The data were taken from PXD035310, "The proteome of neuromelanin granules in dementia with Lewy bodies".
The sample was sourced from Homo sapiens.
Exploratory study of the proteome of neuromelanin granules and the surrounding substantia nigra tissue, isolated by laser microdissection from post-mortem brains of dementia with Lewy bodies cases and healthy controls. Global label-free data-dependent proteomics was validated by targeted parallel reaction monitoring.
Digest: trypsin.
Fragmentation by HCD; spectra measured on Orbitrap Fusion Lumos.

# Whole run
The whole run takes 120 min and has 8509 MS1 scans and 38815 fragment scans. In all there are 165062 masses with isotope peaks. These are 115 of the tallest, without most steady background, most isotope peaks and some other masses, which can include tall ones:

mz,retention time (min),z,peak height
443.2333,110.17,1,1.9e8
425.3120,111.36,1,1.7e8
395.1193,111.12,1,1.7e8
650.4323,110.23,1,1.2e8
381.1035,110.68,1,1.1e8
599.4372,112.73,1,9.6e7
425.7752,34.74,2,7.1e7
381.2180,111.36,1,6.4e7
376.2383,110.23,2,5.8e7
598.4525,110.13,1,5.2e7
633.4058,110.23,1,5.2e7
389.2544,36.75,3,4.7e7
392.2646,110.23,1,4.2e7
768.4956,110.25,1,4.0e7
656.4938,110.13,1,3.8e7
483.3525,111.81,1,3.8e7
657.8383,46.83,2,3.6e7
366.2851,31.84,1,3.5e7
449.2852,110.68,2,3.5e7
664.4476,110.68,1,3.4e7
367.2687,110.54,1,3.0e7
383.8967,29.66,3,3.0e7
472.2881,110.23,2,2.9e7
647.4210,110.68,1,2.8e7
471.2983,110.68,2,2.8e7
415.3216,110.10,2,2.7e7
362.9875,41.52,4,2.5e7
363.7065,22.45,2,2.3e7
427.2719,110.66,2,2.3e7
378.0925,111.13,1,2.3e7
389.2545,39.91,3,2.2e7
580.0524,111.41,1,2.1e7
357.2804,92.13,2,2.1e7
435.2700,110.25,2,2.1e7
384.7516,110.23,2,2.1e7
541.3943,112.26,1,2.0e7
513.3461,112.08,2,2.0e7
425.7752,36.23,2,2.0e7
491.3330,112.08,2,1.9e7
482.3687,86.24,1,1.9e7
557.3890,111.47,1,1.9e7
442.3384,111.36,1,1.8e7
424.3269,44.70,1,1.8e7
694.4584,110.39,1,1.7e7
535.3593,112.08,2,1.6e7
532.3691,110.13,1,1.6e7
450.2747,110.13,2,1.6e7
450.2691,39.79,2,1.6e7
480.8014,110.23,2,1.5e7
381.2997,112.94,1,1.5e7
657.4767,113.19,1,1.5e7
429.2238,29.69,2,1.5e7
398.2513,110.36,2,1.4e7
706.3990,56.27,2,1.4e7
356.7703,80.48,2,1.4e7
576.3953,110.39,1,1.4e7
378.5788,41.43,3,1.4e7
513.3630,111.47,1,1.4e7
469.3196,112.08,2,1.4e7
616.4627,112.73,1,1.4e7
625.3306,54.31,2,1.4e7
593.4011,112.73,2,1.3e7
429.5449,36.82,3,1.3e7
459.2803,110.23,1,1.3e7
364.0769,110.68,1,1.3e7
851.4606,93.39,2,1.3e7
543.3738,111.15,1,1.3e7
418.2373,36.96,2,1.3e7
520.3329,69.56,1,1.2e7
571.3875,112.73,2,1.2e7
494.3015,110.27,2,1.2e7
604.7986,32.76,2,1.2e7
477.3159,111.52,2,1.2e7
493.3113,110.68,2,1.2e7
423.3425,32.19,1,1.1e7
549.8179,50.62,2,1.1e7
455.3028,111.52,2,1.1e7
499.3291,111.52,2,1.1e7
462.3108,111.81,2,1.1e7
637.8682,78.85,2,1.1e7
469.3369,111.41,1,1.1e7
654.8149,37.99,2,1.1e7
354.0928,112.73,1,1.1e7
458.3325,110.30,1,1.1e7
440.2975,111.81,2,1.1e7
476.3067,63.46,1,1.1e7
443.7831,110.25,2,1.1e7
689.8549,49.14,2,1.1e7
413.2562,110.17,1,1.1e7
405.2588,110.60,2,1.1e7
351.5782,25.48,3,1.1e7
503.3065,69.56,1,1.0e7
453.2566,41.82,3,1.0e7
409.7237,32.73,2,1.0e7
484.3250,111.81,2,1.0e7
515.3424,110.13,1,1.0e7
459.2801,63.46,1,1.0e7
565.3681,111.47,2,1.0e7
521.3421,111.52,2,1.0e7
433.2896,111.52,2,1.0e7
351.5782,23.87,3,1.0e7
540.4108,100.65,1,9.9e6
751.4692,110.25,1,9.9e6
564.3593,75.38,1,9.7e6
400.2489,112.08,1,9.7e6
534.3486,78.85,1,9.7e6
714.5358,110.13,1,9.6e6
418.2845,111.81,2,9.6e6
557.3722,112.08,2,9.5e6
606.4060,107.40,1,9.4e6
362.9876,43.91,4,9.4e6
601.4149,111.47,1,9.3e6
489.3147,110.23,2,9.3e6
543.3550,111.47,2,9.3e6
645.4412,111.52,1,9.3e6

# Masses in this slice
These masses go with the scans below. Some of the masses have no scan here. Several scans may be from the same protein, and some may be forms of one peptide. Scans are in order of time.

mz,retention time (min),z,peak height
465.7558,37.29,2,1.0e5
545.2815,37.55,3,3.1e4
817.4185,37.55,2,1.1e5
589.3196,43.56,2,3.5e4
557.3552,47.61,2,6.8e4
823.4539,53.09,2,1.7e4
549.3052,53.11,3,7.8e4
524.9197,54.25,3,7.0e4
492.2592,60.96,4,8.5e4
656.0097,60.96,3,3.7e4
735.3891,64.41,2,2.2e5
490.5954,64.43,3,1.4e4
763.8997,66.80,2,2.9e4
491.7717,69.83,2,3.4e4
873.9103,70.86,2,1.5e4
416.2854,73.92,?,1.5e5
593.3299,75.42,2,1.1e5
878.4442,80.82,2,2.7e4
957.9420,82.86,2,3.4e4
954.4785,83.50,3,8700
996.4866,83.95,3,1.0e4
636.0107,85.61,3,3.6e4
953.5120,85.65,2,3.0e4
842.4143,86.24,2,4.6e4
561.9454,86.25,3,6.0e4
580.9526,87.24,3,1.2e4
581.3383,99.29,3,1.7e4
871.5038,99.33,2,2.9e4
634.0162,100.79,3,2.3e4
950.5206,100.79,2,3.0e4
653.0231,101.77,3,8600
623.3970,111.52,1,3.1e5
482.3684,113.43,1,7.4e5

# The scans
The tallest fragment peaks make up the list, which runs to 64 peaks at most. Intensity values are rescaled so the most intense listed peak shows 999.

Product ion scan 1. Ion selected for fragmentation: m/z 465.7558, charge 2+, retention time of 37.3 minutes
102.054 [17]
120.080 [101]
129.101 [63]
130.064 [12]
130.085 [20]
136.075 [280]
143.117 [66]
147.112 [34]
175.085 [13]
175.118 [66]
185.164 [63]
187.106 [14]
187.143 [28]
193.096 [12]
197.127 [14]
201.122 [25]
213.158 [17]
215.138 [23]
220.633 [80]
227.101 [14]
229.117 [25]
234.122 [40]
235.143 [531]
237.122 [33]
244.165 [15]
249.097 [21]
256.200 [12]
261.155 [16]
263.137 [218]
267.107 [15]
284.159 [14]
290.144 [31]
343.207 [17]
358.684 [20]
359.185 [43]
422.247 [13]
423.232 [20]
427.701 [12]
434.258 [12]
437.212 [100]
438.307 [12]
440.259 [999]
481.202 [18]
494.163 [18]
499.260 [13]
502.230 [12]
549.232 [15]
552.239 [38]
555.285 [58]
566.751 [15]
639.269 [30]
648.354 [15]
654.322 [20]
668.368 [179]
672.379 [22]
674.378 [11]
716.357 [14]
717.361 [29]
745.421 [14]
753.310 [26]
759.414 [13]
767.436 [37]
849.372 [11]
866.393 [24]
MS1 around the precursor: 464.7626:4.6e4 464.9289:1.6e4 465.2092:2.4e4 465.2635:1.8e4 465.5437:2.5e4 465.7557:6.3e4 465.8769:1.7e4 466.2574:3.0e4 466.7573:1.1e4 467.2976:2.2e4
Peptide matches: {"YVLDPPAR": "secure"}
From: Valine--tRNA ligase (VARS1, P26640)
Peak assignments:
175.118 → y1
343.207 → y3
440.259 → y4
220.633 → y4^2+
555.285 → y5
668.368 → y6
767.436 → y7
263.137 → b2
422.247 → y4-H2O
423.232 → y4-NH3
235.143 → a2
185.164 → int. VL-CO
201.122 → int. LD-CO
213.158 → int. VL
229.117 → int. LD
136.075 → Imm-Y

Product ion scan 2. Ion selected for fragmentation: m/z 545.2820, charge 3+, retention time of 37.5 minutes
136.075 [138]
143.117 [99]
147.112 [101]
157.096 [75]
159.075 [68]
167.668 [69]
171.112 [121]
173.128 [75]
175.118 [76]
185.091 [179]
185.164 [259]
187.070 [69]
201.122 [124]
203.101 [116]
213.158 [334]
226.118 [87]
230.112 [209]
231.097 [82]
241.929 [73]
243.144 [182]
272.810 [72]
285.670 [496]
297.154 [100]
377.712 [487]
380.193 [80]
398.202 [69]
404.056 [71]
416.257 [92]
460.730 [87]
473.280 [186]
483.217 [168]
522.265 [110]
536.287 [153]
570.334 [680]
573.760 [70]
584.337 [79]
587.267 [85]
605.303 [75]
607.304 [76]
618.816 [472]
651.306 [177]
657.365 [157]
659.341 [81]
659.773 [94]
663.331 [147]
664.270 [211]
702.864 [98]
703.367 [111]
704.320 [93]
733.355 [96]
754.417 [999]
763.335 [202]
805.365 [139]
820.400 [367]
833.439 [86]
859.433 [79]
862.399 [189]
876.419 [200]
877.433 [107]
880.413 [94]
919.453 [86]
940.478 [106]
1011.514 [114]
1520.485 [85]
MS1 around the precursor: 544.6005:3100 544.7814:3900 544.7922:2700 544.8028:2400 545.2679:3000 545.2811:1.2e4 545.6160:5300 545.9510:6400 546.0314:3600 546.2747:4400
Peptide matches: {"GATPAPQAGEPSPGLGAR": "secure"}
From: Reticulon-1 (RTN1, Q16799)
Peak assignments:
175.118 → y1
416.257 → y4
473.280 → y5
570.334 → y6
285.670 → y6^2+
657.365 → y7
754.417 → y8
377.712 → y8^2+
940.478 → y10
1011.514 → y11
618.816 → y13^2+
702.864 → y15^2+
230.112 → b3
398.202 → b5
880.413 → b10
380.193 → b5-H2O
605.303 → b7-H2O
733.355 → b9-H2O
862.399 → b10-H2O
143.117 → int. GL-CO
157.096 → int. PS-CO
159.075 → int. GE-CO
171.112 → int. GL
185.091 → int. PS
187.070 → int. GE
226.118 → int. PQ
297.154 → int. APQ
483.217 → int. PQAGE
522.265 → int. PAPQAG
703.367 → y15^2+ isotope

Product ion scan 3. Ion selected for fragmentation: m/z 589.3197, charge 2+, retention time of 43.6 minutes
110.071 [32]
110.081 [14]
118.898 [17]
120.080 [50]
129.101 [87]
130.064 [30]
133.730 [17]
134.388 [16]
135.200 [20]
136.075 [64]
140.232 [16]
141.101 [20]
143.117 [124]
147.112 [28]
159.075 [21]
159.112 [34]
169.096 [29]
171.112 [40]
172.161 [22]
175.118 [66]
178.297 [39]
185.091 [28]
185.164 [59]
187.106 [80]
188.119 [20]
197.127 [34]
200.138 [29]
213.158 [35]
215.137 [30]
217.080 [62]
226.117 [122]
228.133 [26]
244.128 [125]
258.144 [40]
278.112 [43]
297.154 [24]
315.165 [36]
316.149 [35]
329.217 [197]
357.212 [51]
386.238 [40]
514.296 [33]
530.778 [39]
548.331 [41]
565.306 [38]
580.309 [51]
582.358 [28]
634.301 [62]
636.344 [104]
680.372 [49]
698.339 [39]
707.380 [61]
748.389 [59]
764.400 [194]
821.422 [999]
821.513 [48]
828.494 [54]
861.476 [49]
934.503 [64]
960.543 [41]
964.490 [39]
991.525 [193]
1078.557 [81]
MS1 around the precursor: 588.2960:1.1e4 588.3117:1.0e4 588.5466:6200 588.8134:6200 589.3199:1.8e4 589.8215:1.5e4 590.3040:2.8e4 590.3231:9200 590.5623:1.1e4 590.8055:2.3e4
Peptide matches: {"VSGIGGAANLYR": "secure"}
From: Brefeldin A-inhibited guanine nucleotide-exchange protein 3 (ARFGEF3, Q5TH69)
Peak assignments:
175.118 → y1
565.306 → y4
636.344 → y5
707.380 → y6
764.400 → y7
821.422 → y8
934.503 → y9
991.525 → y10
1078.557 → y11
187.106 → b2
244.128 → b3
357.212 → b4
530.778 → y11-H2O^2+
169.096 → b2-H2O
226.117 → b3-H2O
159.112 → a2
329.217 → a4
580.309 → p-H2O^2+
143.117 → int. GI-CO
171.112 → int. GI
200.138 → int. NL-CO
228.133 → int. NL
258.144 → int. SGI
315.165 → int. SGIG
136.075 → Imm-Y

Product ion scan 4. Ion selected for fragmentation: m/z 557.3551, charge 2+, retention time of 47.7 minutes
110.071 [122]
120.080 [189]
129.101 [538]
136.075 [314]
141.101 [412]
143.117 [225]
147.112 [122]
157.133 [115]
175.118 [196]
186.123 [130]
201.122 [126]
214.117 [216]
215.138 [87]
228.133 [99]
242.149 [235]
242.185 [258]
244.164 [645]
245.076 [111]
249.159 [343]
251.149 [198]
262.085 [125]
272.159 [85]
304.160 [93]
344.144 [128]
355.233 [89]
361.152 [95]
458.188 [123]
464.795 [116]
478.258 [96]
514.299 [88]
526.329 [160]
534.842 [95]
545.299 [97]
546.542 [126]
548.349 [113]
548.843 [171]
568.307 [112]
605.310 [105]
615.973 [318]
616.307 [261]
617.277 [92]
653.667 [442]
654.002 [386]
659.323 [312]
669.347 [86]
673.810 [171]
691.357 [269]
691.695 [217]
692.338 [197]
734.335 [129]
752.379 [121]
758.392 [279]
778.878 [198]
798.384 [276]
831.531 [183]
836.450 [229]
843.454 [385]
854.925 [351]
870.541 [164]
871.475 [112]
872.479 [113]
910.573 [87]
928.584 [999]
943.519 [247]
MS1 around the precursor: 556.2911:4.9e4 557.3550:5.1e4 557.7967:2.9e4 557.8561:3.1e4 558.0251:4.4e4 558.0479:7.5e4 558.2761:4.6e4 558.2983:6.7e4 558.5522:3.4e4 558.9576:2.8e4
Peptide matches: {"[+57.0215]-KPLIIFTPK": "uncertain", "K[+57.0215]PLIIFTPK": "uncertain"}
Too few site-determining ions to place the modification firmly.
From: 2-oxoglutarate dehydrogenase complex component E1 (OGDH, Q02218) (or a close relative)
Peak assignments for the first candidate:
147.112 → y1
244.164 → y2
831.531 → y7
928.584 → y8
464.795 → y8^2+
186.123 → b1
870.541 → b7
129.101 → y1-H2O
910.573 → y8-H2O
548.349 → p-H2O^2+
548.843 → p-NH3^2+
120.080 → Imm-F

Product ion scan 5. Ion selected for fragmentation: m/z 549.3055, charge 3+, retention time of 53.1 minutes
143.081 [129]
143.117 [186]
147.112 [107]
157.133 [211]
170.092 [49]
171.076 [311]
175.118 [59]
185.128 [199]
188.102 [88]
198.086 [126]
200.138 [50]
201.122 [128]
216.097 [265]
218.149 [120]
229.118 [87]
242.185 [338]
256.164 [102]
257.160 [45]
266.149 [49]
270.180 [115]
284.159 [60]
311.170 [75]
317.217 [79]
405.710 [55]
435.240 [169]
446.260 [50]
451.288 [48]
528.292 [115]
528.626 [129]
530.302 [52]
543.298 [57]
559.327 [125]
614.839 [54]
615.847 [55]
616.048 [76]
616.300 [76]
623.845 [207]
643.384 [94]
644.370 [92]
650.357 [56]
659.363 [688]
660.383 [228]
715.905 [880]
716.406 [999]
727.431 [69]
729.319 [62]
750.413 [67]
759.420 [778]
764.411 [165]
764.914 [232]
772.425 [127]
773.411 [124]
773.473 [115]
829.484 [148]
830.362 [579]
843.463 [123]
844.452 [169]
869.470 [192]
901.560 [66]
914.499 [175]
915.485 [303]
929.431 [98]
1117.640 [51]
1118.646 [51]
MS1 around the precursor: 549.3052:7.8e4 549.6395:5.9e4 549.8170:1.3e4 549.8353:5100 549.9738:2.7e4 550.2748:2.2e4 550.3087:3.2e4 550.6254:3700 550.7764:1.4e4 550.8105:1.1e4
Peptide matches: {"QSISVLAGSTVEDVLK": "probable"}
From: Transcobalamin-2 (TCN2, P20062)
Peak assignments:
147.112 → y1
615.847 → y12^2+
659.363 → y13^2+
715.905 → y14^2+
759.420 → y15^2+
216.097 → b2
242.185 → y2-H2O
650.357 → y13-H2O^2+
750.413 → y15-H2O^2+
198.086 → b2-H2O
311.170 → b3-H2O
188.102 → a2
543.298 → p-H2O^3+
716.406 → y14^2+ isotope

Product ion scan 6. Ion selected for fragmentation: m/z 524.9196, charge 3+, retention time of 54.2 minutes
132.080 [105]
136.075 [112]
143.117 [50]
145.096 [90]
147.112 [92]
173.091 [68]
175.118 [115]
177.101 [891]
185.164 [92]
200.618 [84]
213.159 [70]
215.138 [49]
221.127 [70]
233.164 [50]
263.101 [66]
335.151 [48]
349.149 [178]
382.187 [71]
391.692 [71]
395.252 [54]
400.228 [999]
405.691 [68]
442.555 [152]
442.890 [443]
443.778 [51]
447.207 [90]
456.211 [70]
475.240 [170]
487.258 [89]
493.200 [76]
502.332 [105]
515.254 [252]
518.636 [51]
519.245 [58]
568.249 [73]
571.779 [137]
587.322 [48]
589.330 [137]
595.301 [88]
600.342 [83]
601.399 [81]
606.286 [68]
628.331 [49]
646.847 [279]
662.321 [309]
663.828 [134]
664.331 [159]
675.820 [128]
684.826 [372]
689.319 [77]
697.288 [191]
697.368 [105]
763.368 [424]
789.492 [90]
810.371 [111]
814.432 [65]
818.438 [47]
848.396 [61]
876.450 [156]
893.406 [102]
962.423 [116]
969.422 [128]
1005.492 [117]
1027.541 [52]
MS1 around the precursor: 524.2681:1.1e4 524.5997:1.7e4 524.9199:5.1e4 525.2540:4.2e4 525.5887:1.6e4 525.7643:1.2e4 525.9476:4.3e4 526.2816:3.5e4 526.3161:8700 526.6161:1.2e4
Peptide matches: {"[+57.0215]-FPEHELTFDPQR": "favoured"}
From: Hypoxia up-regulated protein 1 (HYOU1, Q9Y4L1), if the peptide is right
Peak assignments:
175.118 → y1
400.228 → y3
200.618 → y3^2+
515.254 → y4
662.321 → y5
763.368 → y6
382.187 → y6^2+
876.450 → y7
1005.492 → y8
571.779 → y9^2+
684.826 → y11^2+
568.249 → b4
697.288 → b5
349.149 → b5^2+
810.371 → b6
405.691 → b6^2+
456.211 → b7^2+
675.820 → y11-H2O^2+
893.406 → b7-H2O
447.207 → b7-H2O^2+
177.101 → a1
519.245 → p-NH3^3+
215.138 → int. LT
263.101 → int. FD
493.200 → int. PEHE
606.286 → int. PEHEL

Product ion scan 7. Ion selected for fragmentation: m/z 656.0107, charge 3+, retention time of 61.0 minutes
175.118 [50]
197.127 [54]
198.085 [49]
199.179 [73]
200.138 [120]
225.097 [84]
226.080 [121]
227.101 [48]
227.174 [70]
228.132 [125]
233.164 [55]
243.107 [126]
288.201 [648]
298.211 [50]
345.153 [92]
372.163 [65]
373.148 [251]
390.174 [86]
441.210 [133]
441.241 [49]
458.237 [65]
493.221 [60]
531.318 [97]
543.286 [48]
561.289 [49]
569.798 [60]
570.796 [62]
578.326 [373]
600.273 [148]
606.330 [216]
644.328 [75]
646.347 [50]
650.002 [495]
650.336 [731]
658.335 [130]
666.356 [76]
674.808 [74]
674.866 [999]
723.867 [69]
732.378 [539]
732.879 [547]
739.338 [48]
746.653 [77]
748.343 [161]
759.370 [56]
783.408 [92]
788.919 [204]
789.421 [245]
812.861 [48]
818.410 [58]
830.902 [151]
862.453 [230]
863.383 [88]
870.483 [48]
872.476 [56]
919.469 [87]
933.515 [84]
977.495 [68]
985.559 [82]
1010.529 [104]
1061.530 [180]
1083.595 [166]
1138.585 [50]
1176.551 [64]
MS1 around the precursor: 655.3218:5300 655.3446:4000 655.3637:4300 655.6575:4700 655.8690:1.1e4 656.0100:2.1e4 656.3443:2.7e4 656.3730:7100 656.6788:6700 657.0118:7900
Peptide matches: {"QNFIDPLQNLHDKDLR": "secure"}
From: Endophilin-A1 (SH3GL2, Q99962)
Peak assignments:
175.118 → y1
288.201 → y2
531.318 → y4
646.347 → y5
783.408 → y6
1010.529 → y8
1138.585 → y9
569.798 → y9^2+
674.866 → y11^2+
732.378 → y12^2+
788.919 → y13^2+
862.453 → y14^2+
919.469 → y15^2+
243.107 → b2
390.174 → b3
561.289 → y9-NH3^2+
666.356 → y11-NH3^2+
723.867 → y12-NH3^2+
225.097 → b2-H2O
226.080 → b2-NH3
372.163 → b3-H2O
373.148 → b3-NH3
600.273 → b5-H2O
830.902 → b14-H2O^2+
650.002 → p-H2O^3+
200.138 → int. NL-CO
228.132 → int. NL
650.336 → p-H2O^3+ isotope
732.879 → y12^2+ isotope
789.421 → y13^2+ isotope

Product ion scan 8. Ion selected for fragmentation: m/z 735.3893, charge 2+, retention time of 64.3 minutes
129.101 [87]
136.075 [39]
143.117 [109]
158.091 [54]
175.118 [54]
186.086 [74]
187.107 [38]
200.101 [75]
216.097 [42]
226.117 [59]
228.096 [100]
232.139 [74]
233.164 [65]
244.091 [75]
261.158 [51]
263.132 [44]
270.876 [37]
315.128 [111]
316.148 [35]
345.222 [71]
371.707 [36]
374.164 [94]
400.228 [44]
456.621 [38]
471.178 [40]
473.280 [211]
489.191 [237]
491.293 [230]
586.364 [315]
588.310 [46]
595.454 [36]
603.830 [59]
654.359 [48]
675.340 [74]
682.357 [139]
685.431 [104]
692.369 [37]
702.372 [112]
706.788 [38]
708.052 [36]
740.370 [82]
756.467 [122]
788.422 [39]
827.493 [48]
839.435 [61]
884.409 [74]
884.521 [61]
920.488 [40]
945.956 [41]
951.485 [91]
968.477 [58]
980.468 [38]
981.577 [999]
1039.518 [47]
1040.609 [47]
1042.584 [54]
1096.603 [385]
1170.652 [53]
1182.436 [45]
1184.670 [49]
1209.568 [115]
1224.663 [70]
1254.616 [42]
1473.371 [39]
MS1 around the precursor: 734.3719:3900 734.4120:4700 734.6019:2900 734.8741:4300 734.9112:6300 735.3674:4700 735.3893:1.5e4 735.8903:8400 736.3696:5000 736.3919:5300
Peptide matches: {"SSAQDPQAVLGALGR": "secure"}
From: Valine--tRNA ligase (VARS1, P26640)
Peak assignments:
175.118 → y1
232.139 → y2
345.222 → y3
473.280 → y5
586.364 → y6
685.431 → y7
756.467 → y8
884.521 → y9
981.577 → y10
491.293 → y10^2+
1096.603 → y11
1224.663 → y12
374.164 → b4
489.191 → b5
884.409 → b9
158.091 → y1-NH3
603.830 → y12-H2O^2+
228.096 → b3-H2O
471.178 → b5-H2O
980.468 → b10-NH3
200.101 → int. AQ
216.097 → int. QD-CO
226.117 → int. PQ
244.091 → int. QD
315.128 → int. AQD
Probable second peptide in the scan: FLEEYLSSTPQR (2+, m/z 735.37): b2 261.158, y3 400.228, y5 588.310, y6 675.340, y7 788.422, y8 951.485, y10 1209.568

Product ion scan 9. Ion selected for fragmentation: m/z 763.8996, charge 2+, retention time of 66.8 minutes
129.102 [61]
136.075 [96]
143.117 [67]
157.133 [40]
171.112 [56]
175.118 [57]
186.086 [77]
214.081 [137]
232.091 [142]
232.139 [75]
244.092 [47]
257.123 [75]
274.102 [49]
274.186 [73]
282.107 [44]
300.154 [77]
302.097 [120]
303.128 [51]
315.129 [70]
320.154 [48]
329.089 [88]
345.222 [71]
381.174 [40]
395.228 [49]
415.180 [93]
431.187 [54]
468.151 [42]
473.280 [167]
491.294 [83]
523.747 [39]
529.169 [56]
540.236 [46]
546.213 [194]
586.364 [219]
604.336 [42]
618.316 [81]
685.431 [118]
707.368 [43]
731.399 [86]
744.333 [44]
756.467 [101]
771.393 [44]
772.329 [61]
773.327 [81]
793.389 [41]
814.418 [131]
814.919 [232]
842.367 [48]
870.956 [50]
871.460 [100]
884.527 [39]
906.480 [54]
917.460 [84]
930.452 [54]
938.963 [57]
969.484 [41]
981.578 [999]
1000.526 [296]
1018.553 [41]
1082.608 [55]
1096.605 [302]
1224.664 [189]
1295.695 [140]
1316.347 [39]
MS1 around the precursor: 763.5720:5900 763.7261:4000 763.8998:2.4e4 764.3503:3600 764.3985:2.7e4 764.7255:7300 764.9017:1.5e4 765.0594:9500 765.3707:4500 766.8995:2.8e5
Against scan 8, the neutral mass is about 57.02 Da heavier. Recurring here: scan 8's y6, y7, y8, y9, y10, y10^2+, y11 and y12. Shifted by that mass: scan 8's b4 to 431.187, b5 to 546.213.
Peptide matches: {"[+57.0215]-SSAQDPQAVLGALGR": "favoured"}
From: Valine--tRNA ligase (VARS1, P26640), if the peptide is right
Peak assignments:
175.118 → y1
232.139 → y2
345.222 → y3
473.280 → y5
586.364 → y6
685.431 → y7
756.467 → y8
884.527 → y9
981.578 → y10
491.294 → y10^2+
1096.605 → y11
1224.664 → y12
1295.695 → y13
232.091 → b2
303.128 → b3
431.187 → b4
546.213 → b5
842.367 → b8
214.081 → b2-H2O
143.117 → int. AV-CO
171.112 → int. AV
244.092 → int. QD
315.129 → int. AQD

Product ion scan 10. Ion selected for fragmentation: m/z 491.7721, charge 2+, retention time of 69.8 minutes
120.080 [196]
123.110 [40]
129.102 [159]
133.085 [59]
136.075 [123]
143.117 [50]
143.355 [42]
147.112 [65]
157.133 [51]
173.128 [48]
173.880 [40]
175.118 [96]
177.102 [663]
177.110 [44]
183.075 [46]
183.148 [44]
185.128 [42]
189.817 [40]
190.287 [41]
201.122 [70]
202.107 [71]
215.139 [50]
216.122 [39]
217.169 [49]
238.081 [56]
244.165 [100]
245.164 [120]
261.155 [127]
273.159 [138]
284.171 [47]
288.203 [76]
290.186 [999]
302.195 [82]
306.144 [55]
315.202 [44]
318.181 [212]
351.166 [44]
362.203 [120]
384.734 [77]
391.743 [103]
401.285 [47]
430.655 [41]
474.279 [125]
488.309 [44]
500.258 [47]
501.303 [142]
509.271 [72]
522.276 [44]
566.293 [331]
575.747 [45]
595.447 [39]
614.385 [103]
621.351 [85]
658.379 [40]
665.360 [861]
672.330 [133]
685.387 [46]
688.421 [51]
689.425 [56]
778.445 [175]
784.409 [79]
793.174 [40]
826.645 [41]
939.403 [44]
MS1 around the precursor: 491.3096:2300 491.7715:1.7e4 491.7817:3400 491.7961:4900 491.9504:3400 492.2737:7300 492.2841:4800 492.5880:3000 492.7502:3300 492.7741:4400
Peptide matches: {"[+57.0215]-FLVGFTNK": "probable"}
From: Translocon-associated protein subunit alpha (SSR1, P43307)
Peak assignments:
147.112 → y1
261.155 → y2
362.203 → y3
509.271 → y4
566.293 → y5
665.360 → y6
778.445 → y7
318.181 → b2
129.102 → y1-H2O
177.102 → a1
290.186 → a2
306.144 → int. GFT
120.080 → Imm-F

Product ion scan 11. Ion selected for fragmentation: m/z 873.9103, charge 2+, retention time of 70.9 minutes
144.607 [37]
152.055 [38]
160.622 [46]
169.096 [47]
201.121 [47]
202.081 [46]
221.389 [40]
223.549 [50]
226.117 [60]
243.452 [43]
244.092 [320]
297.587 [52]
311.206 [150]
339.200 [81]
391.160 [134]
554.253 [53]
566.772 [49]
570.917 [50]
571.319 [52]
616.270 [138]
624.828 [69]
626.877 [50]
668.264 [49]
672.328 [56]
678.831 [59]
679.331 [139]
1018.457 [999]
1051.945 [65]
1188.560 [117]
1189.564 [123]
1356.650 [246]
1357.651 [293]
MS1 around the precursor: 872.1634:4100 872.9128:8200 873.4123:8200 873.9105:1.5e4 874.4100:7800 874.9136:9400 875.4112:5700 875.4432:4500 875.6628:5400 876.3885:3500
Peptide matches: {"[+57.0215]-ADFPAGIPEC[+57.0215]GTDALR": "uncertain"}
From: Valine--tRNA ligase (VARS1, P26640), if the peptide is right
Peak assignments:
1018.457 → y9
1188.560 → y11
1356.650 → y13
678.831 → y13^2+
244.092 → b2
391.160 → b3
616.270 → b6
169.096 → int. PA
226.117 → int. PAG
339.200 → int. PAGI
1189.564 → y11 isotope
1357.651 → y13 isotope

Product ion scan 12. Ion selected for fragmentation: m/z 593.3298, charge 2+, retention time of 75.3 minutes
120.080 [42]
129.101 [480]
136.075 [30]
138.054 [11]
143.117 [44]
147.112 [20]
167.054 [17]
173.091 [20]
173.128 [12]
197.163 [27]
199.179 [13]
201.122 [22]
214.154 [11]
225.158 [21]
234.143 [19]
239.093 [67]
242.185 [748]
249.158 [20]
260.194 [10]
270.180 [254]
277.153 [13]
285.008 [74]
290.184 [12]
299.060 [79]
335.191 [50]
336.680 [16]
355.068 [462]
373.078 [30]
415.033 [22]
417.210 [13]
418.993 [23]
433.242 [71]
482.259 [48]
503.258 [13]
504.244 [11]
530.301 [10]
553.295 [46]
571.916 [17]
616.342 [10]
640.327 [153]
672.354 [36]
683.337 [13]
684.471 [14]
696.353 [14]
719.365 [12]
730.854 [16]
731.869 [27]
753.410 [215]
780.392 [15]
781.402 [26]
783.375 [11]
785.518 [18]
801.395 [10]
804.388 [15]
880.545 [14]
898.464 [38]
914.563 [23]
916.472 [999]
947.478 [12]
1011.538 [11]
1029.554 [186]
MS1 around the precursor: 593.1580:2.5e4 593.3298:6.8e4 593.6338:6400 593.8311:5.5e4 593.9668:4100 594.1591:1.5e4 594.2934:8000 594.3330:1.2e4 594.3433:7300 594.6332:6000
Peptide matches: {"[+57.0215]-VLYLSAFTSK": "probable"}
From: Thy-1 membrane glycoprotein (THY1, P04216)
Peak assignments:
147.112 → y1
234.143 → y2
335.191 → y3
482.259 → y4
553.295 → y5
277.153 → y5^2+
640.327 → y6
753.410 → y7
916.472 → y8
1029.554 → y9
270.180 → b2
433.242 → b3
898.464 → y8-H2O
1011.538 → y9-H2O
129.101 → a1
242.185 → a2
173.128 → int. LS-CO
201.122 → int. LS
120.080 → Imm-F
136.075 → Imm-Y

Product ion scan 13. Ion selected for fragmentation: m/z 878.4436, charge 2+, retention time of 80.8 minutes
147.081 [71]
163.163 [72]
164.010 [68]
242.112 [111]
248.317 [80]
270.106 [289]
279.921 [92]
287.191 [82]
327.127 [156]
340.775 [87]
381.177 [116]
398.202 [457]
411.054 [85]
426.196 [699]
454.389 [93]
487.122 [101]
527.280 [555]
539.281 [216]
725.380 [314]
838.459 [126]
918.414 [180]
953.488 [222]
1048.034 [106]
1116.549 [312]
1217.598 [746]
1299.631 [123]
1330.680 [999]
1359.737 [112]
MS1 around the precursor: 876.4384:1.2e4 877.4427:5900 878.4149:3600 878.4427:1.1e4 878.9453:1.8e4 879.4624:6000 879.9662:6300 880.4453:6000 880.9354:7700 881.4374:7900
Peptide matches: {"[+57.0215]-DPGVITYDLPTPPGEK": "favoured", "D[+57.0215]PGVITYDLPTPPGEK": "outside chance"}
Too few site-determining ions to place the modification firmly.
From: Valine--tRNA ligase (VARS1, P26640), if the peptide is right
Peak assignments for the first candidate:
527.280 → y5
725.380 → y7
838.459 → y8
953.488 → y9
1116.549 → y10
1217.598 → y11
1330.680 → y12
270.106 → b2
327.127 → b3
426.196 → b4
539.281 → b5
918.414 → b8
242.112 → a2
398.202 → a4
381.177 → int. PPGE

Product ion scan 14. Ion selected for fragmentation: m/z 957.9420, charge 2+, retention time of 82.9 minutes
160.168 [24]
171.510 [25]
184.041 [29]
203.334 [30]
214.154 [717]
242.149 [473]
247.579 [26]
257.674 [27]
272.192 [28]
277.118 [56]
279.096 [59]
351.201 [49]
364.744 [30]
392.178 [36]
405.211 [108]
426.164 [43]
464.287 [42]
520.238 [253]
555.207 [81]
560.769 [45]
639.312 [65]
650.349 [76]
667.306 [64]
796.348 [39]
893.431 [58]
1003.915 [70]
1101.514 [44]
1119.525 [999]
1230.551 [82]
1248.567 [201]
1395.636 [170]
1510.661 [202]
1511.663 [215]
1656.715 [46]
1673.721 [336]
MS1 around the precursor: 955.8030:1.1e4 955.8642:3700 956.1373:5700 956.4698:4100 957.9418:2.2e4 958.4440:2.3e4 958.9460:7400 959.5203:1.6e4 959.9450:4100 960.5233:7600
Peptide matches: {"[+57.0215]-ALYDFEPENEGELGFK": "favoured"}
From: Endophilin-A1 (SH3GL2, Q99962), if the peptide is right
Peak assignments:
351.201 → y3
464.287 → y4
650.349 → y6
893.431 → y8
1119.525 → y10
1248.567 → y11
1395.636 → y12
1510.661 → y13
1673.721 → y14
242.149 → b2
405.211 → b3
520.238 → b4
667.306 → b5
796.348 → b6
1101.514 → y10-H2O
1230.551 → y11-H2O
214.154 → a2
639.312 → a5
277.118 → int. FE
279.096 → int. YD
392.178 → int. LYD
426.164 → int. YDF
555.207 → int. YDFE
1511.663 → y13 isotope

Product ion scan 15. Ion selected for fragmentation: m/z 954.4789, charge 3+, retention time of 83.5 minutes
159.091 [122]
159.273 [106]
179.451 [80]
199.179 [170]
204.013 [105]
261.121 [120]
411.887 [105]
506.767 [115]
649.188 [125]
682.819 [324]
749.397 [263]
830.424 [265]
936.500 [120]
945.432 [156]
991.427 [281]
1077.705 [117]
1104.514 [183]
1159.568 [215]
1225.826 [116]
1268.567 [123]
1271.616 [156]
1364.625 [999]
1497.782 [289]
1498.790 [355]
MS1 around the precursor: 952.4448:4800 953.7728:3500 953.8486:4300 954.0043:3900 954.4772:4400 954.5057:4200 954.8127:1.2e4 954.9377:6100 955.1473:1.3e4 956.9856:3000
Peptide matches: {"IIKDHLLEESTFAPYIDDLSEEQR": "uncertain"}
From: Reticulon-1 (RTN1, Q16799), if the peptide is right
Peak assignments:
991.427 → y8
1104.514 → y9
1364.625 → y11
682.819 → y11^2+
1497.782 → b13
749.397 → b13^2+
1271.616 → b22-NH3^2+
199.179 → a2
261.121 → int. PY
1498.790 → b13 isotope

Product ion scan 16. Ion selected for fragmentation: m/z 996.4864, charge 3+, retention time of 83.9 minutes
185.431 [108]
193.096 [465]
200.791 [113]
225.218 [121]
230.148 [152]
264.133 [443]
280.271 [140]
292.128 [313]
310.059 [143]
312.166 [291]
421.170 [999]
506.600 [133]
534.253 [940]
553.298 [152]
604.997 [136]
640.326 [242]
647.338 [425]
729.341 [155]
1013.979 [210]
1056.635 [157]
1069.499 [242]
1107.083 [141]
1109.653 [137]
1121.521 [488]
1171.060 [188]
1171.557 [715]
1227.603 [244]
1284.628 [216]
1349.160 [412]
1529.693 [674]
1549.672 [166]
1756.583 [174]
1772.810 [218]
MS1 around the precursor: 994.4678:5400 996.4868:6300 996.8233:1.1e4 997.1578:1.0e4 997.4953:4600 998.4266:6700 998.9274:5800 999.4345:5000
Peptide matches: {"[+57.0215]-YAELLVSQGVVNQPEYEEEISKYDK": "uncertain"}
From: 2-oxoglutarate dehydrogenase complex component E1 (OGDH, Q02218), if the peptide is right
Peak assignments:
553.298 → y4
640.326 → y5
1529.693 → y12
1013.979 → y17^2+
1121.521 → y19^2+
1171.060 → y20^2+
1227.603 → y21^2+
292.128 → b2
421.170 → b3
534.253 → b4
647.338 → b5
1069.499 → y18-NH3^2+
193.096 → a1
264.133 → a2

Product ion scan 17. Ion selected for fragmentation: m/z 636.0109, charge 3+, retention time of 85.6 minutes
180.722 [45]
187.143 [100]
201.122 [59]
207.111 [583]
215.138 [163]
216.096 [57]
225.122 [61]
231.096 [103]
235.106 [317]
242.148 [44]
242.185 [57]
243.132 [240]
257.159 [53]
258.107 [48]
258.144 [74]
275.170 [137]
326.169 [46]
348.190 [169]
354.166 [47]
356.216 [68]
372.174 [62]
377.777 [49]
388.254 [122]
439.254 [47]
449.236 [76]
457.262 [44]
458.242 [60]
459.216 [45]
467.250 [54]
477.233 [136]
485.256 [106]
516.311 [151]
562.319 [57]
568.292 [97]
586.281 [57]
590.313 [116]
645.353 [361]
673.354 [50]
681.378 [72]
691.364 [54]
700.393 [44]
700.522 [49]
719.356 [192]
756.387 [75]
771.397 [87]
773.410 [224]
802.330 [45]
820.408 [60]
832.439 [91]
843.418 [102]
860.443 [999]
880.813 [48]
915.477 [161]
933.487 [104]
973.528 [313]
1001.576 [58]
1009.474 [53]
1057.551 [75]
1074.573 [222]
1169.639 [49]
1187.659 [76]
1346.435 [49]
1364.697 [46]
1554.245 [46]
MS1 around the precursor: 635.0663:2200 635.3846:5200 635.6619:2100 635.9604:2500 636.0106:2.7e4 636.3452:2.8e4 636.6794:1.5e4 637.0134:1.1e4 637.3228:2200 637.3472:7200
Peptide matches: {"AYLELEITLSQEQIQK": "secure"}
From: Reticulon-1 (RTN1, Q16799)
Peak assignments:
275.170 → y2
388.254 → y3
516.311 → y4
645.353 → y5
773.410 → y6
860.443 → y7
973.528 → y8
1074.573 → y9
1187.659 → y10
235.106 → b2
348.190 → b3
477.233 → b4
590.313 → b5
719.356 → b6
832.439 → b7
933.487 → b8
257.159 → y2-H2O
258.144 → y2-NH3
756.387 → y6-NH3
843.418 → y7-NH3
1057.551 → y9-NH3
1169.639 → y10-H2O
771.397 → y13-NH3^2+
459.216 → b4-H2O
915.477 → b8-H2O
207.111 → a2
449.236 → a4
562.319 → a5
691.364 → a6
187.143 → int. IT-CO
201.122 → int. LS
215.138 → int. IT
216.096 → int. SQ
225.122 → int. LE-H2O
242.148 → int. QI
243.132 → int. LE
258.107 → int. QE
354.166 → int. ELE-H2O
356.216 → int. LEL
372.174 → int. ELE
457.262 → int. LEIT
485.256 → int. LELE

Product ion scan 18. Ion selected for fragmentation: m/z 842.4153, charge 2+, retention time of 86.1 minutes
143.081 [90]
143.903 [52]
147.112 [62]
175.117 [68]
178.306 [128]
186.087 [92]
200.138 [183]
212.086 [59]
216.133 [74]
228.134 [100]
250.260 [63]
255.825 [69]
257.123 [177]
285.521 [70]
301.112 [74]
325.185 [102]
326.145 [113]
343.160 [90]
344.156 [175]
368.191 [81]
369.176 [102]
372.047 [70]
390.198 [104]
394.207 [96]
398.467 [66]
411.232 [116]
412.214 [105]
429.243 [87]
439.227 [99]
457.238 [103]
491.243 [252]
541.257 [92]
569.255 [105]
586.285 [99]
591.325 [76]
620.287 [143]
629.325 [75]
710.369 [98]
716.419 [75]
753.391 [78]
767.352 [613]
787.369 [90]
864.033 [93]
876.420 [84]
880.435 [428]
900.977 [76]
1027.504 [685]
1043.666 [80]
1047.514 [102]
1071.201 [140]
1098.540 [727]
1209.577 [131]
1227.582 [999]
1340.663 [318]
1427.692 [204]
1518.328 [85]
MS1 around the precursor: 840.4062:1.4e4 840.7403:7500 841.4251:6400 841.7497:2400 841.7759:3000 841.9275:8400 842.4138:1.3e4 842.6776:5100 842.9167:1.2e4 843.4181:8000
Peptide matches: {"AANSLEAFIFETQDK": "secure"}
From: Hypoxia up-regulated protein 1 (HYOU1, Q9Y4L1)
Peak assignments:
147.112 → y1
390.198 → y3
491.243 → y4
620.287 → y5
767.352 → y6
880.435 → y7
1027.504 → y8
1098.540 → y9
1227.582 → y10
1340.663 → y11
1427.692 → y12
143.081 → b2
257.123 → b3
344.156 → b4
457.238 → b5
586.285 → b6
541.257 → y9-NH3^2+
1209.577 → y10-H2O
326.145 → b4-H2O
439.227 → b5-H2O
569.255 → b6-NH3
1047.514 → b10-NH3
429.243 → a5
186.087 → int. AN

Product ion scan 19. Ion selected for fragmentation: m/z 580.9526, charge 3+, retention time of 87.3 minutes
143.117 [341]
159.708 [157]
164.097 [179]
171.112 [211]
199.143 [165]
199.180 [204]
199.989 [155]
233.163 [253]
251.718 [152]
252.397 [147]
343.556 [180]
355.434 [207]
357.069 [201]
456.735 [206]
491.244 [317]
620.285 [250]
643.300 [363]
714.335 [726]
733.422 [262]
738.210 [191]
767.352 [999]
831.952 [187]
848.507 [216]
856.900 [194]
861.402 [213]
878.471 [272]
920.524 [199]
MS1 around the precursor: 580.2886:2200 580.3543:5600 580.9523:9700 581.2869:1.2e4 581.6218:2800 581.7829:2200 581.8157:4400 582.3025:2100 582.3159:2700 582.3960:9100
Peptide matches: {"[+57.0215]-AANSLEAFIFETQDK": "outside chance"}
From: Hypoxia up-regulated protein 1 (HYOU1, Q9Y4L1), if the peptide is right
Peak assignments:
491.244 → y4
620.285 → y5
767.352 → y6
643.300 → b6
714.335 → b7
861.402 → b8

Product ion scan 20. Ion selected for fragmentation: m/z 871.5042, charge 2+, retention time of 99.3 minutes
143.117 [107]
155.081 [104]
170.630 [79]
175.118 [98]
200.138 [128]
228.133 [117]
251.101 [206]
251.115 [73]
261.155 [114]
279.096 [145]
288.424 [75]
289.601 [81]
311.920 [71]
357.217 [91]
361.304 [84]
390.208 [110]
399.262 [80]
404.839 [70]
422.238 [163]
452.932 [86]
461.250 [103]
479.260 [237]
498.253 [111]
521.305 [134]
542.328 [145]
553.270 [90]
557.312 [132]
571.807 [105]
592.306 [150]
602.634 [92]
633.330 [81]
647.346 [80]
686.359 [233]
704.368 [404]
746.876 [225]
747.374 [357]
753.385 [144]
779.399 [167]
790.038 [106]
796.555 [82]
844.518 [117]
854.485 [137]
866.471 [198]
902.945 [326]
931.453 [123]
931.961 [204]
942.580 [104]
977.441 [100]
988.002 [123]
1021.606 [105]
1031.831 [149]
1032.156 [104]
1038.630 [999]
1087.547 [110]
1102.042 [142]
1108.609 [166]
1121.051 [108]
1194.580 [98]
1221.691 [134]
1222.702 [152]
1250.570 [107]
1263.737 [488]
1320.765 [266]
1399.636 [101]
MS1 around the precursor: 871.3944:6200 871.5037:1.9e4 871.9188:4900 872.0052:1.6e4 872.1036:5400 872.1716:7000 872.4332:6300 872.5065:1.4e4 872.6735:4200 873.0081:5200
Peptide matches: {"GPGPLGPGAPPPLLFLNK": "secure"}
From: Reticulon-1 (RTN1, Q16799)
Peak assignments:
261.155 → y2
521.305 → y4
844.518 → y7
1038.630 → y9
1263.737 → y12
1320.765 → y13
155.081 → b2
422.238 → b5
479.260 → b6
633.330 → b8
704.368 → b9
1108.609 → b13
1221.691 → b14
1021.606 → y9-NH3
461.250 → b6-H2O
686.359 → b9-H2O
1222.702 → b14 isotope

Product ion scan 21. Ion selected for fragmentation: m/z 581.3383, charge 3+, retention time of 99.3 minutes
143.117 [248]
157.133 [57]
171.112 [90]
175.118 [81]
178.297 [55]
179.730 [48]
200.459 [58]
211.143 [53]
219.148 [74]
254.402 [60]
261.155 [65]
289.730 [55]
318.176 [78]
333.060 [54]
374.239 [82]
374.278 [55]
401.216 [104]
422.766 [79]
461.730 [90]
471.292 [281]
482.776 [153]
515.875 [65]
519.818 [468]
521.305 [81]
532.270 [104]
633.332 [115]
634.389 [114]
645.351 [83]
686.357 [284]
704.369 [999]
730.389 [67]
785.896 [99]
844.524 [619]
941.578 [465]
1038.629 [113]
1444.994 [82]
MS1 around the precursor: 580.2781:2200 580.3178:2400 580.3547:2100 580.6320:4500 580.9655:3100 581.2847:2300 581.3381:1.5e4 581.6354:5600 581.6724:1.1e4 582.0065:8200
The same neutral mass as scan 20, in a different charge state and at about the same time. Recurring here: scan 20's b8, b9, y2, y4, y7 and y9.
Peptide matches: {"GPGPLGPGAPPPLLFLNK": "probable"}
From: Reticulon-1 (RTN1, Q16799)
Peak assignments:
261.155 → y2
374.239 → y3
521.305 → y4
634.389 → y5
844.524 → y7
422.766 → y7^2+
941.578 → y8
471.292 → y8^2+
1038.629 → y9
519.818 → y9^2+
633.332 → b8
704.369 → b9
686.357 → b9-H2O
143.117 → int. LG-CO
171.112 → int. LG
211.143 → int. PL

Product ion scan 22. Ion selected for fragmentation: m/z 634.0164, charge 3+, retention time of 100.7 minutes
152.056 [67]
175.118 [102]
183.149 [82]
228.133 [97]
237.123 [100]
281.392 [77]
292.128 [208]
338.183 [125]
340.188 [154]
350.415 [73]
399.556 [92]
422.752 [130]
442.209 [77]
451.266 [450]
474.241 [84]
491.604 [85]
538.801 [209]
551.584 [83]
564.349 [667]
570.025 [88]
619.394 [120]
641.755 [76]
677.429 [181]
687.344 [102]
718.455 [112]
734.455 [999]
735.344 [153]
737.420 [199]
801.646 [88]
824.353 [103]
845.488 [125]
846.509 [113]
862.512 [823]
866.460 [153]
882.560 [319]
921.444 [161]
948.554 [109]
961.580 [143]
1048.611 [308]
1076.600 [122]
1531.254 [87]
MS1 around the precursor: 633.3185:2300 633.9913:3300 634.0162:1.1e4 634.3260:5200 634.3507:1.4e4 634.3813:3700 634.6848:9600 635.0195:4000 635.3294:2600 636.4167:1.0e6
Peptide matches: {"GLYQGFSVSVQGIIIYR": "secure"}
From: ADP/ATP translocase 3 (SLC25A6, P12236)
Peak assignments:
175.118 → y1
338.183 → y2
451.266 → y3
564.349 → y4
677.429 → y5
734.455 → y6
862.512 → y7
961.580 → y8
1048.611 → y9
845.488 → y7-NH3
735.344 → b7-H2O
921.444 → b9-H2O
228.133 → int. VQ
292.128 → int. YQ

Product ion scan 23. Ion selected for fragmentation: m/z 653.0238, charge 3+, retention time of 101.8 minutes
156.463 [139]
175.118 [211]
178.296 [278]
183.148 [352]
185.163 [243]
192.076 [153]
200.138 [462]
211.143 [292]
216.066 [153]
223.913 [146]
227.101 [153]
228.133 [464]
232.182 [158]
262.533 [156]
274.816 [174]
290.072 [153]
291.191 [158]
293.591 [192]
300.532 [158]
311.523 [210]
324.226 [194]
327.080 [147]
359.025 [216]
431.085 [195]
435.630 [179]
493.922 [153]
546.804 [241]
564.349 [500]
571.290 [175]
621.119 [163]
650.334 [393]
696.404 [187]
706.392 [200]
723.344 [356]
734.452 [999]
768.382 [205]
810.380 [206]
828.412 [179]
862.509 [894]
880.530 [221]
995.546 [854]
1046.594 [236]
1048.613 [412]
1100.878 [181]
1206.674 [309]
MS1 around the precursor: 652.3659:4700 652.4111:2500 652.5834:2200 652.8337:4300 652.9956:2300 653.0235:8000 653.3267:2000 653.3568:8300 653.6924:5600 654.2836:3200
Against scan 22, the neutral mass is about 57.02 Da heavier. Shared peaks include that scan's y1, y4, y6, y7 and y9.
Peptide matches: {"[+57.0215]-GLYQGFSVSVQGIIIYR": "favoured"}
From: ADP/ATP translocase 3 (SLC25A6, P12236), if the peptide is right
Peak assignments:
175.118 → y1
564.349 → y4
734.452 → y6
862.509 → y7
1048.613 → y9
228.133 → b2
723.344 → b6
810.380 → b7
200.138 → a2

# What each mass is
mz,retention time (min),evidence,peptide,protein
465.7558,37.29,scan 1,YVLDPPAR,VARS1
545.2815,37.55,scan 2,GATPAPQAGEPSPGLGAR,RTN1
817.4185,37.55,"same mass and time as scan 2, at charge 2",GATPAPQAGEPSPGLGAR,RTN1
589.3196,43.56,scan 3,VSGIGGAANLYR,ARFGEF3
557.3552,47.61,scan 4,[+57.0215]-KPLIIFTPK (site uncertain),OGDH (or a close relative)
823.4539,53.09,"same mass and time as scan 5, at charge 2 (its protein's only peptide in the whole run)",QSISVLAGSTVEDVLK,TCN2 (rests on one peptide)
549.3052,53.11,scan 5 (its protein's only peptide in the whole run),QSISVLAGSTVEDVLK,TCN2 (rests on one peptide)
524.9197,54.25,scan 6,[+57.0215]-FPEHELTFDPQR (uncertain),"HYOU1, if the peptide is right"
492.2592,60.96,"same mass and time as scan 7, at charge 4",QNFIDPLQNLHDKDLR,SH3GL2
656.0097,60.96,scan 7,QNFIDPLQNLHDKDLR,SH3GL2
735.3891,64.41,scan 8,SSAQDPQAVLGALGR,VARS1
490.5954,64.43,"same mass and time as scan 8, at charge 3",SSAQDPQAVLGALGR,VARS1
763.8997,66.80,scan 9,[+57.0215]-SSAQDPQAVLGALGR (uncertain),"VARS1, if the peptide is right"
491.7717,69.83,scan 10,[+57.0215]-FLVGFTNK,SSR1
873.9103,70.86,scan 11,[+57.0215]-ADFPAGIPEC[+57.0215]GTDALR (only a guess),"VARS1, if the peptide is right"
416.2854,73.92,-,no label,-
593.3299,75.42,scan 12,[+57.0215]-VLYLSAFTSK,THY1
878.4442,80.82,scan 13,[+57.0215]-DPGVITYDLPTPPGEK (uncertain),"VARS1, if the peptide is right"
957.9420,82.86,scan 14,[+57.0215]-ALYDFEPENEGELGFK (uncertain),"SH3GL2, if the peptide is right"
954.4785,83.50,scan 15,IIKDHLLEESTFAPYIDDLSEEQR (uncertain),"RTN1, if the peptide is right"
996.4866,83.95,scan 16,[+57.0215]-YAELLVSQGVVNQPEYEEEISKYDK (only a guess),"OGDH, if the peptide is right"
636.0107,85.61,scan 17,AYLELEITLSQEQIQK,RTN1
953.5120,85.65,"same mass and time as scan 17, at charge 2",AYLELEITLSQEQIQK,RTN1
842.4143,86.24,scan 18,AANSLEAFIFETQDK,HYOU1
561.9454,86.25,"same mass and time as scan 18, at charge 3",AANSLEAFIFETQDK,HYOU1
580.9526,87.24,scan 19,[+57.0215]-AANSLEAFIFETQDK (only a guess),"HYOU1, if the peptide is right"
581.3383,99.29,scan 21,GPGPLGPGAPPPLLFLNK,RTN1
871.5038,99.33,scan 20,GPGPLGPGAPPPLLFLNK,RTN1
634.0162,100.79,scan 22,GLYQGFSVSVQGIIIYR,SLC25A6
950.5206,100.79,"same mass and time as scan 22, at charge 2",GLYQGFSVSVQGIIIYR,SLC25A6
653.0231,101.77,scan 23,[+57.0215]-GLYQGFSVSVQGIIIYR (uncertain),"SLC25A6, if the peptide is right"
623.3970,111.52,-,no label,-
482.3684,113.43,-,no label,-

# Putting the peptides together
- Scans 1 and 8: 2 peptides of Valine--tRNA ligase (VARS1, P26640). These scans cover residues 123-137 and 174-181 of its 1264 residues. Scans 9, 11 and 13 may belong here too.
- Scans 2, 17, 20 and 21: 3 peptides of Reticulon-1 (RTN1, Q16799). These scans cover residues 37-54, 569-586 and 659-674 of its 776 residues. Scan 15 may belong here too.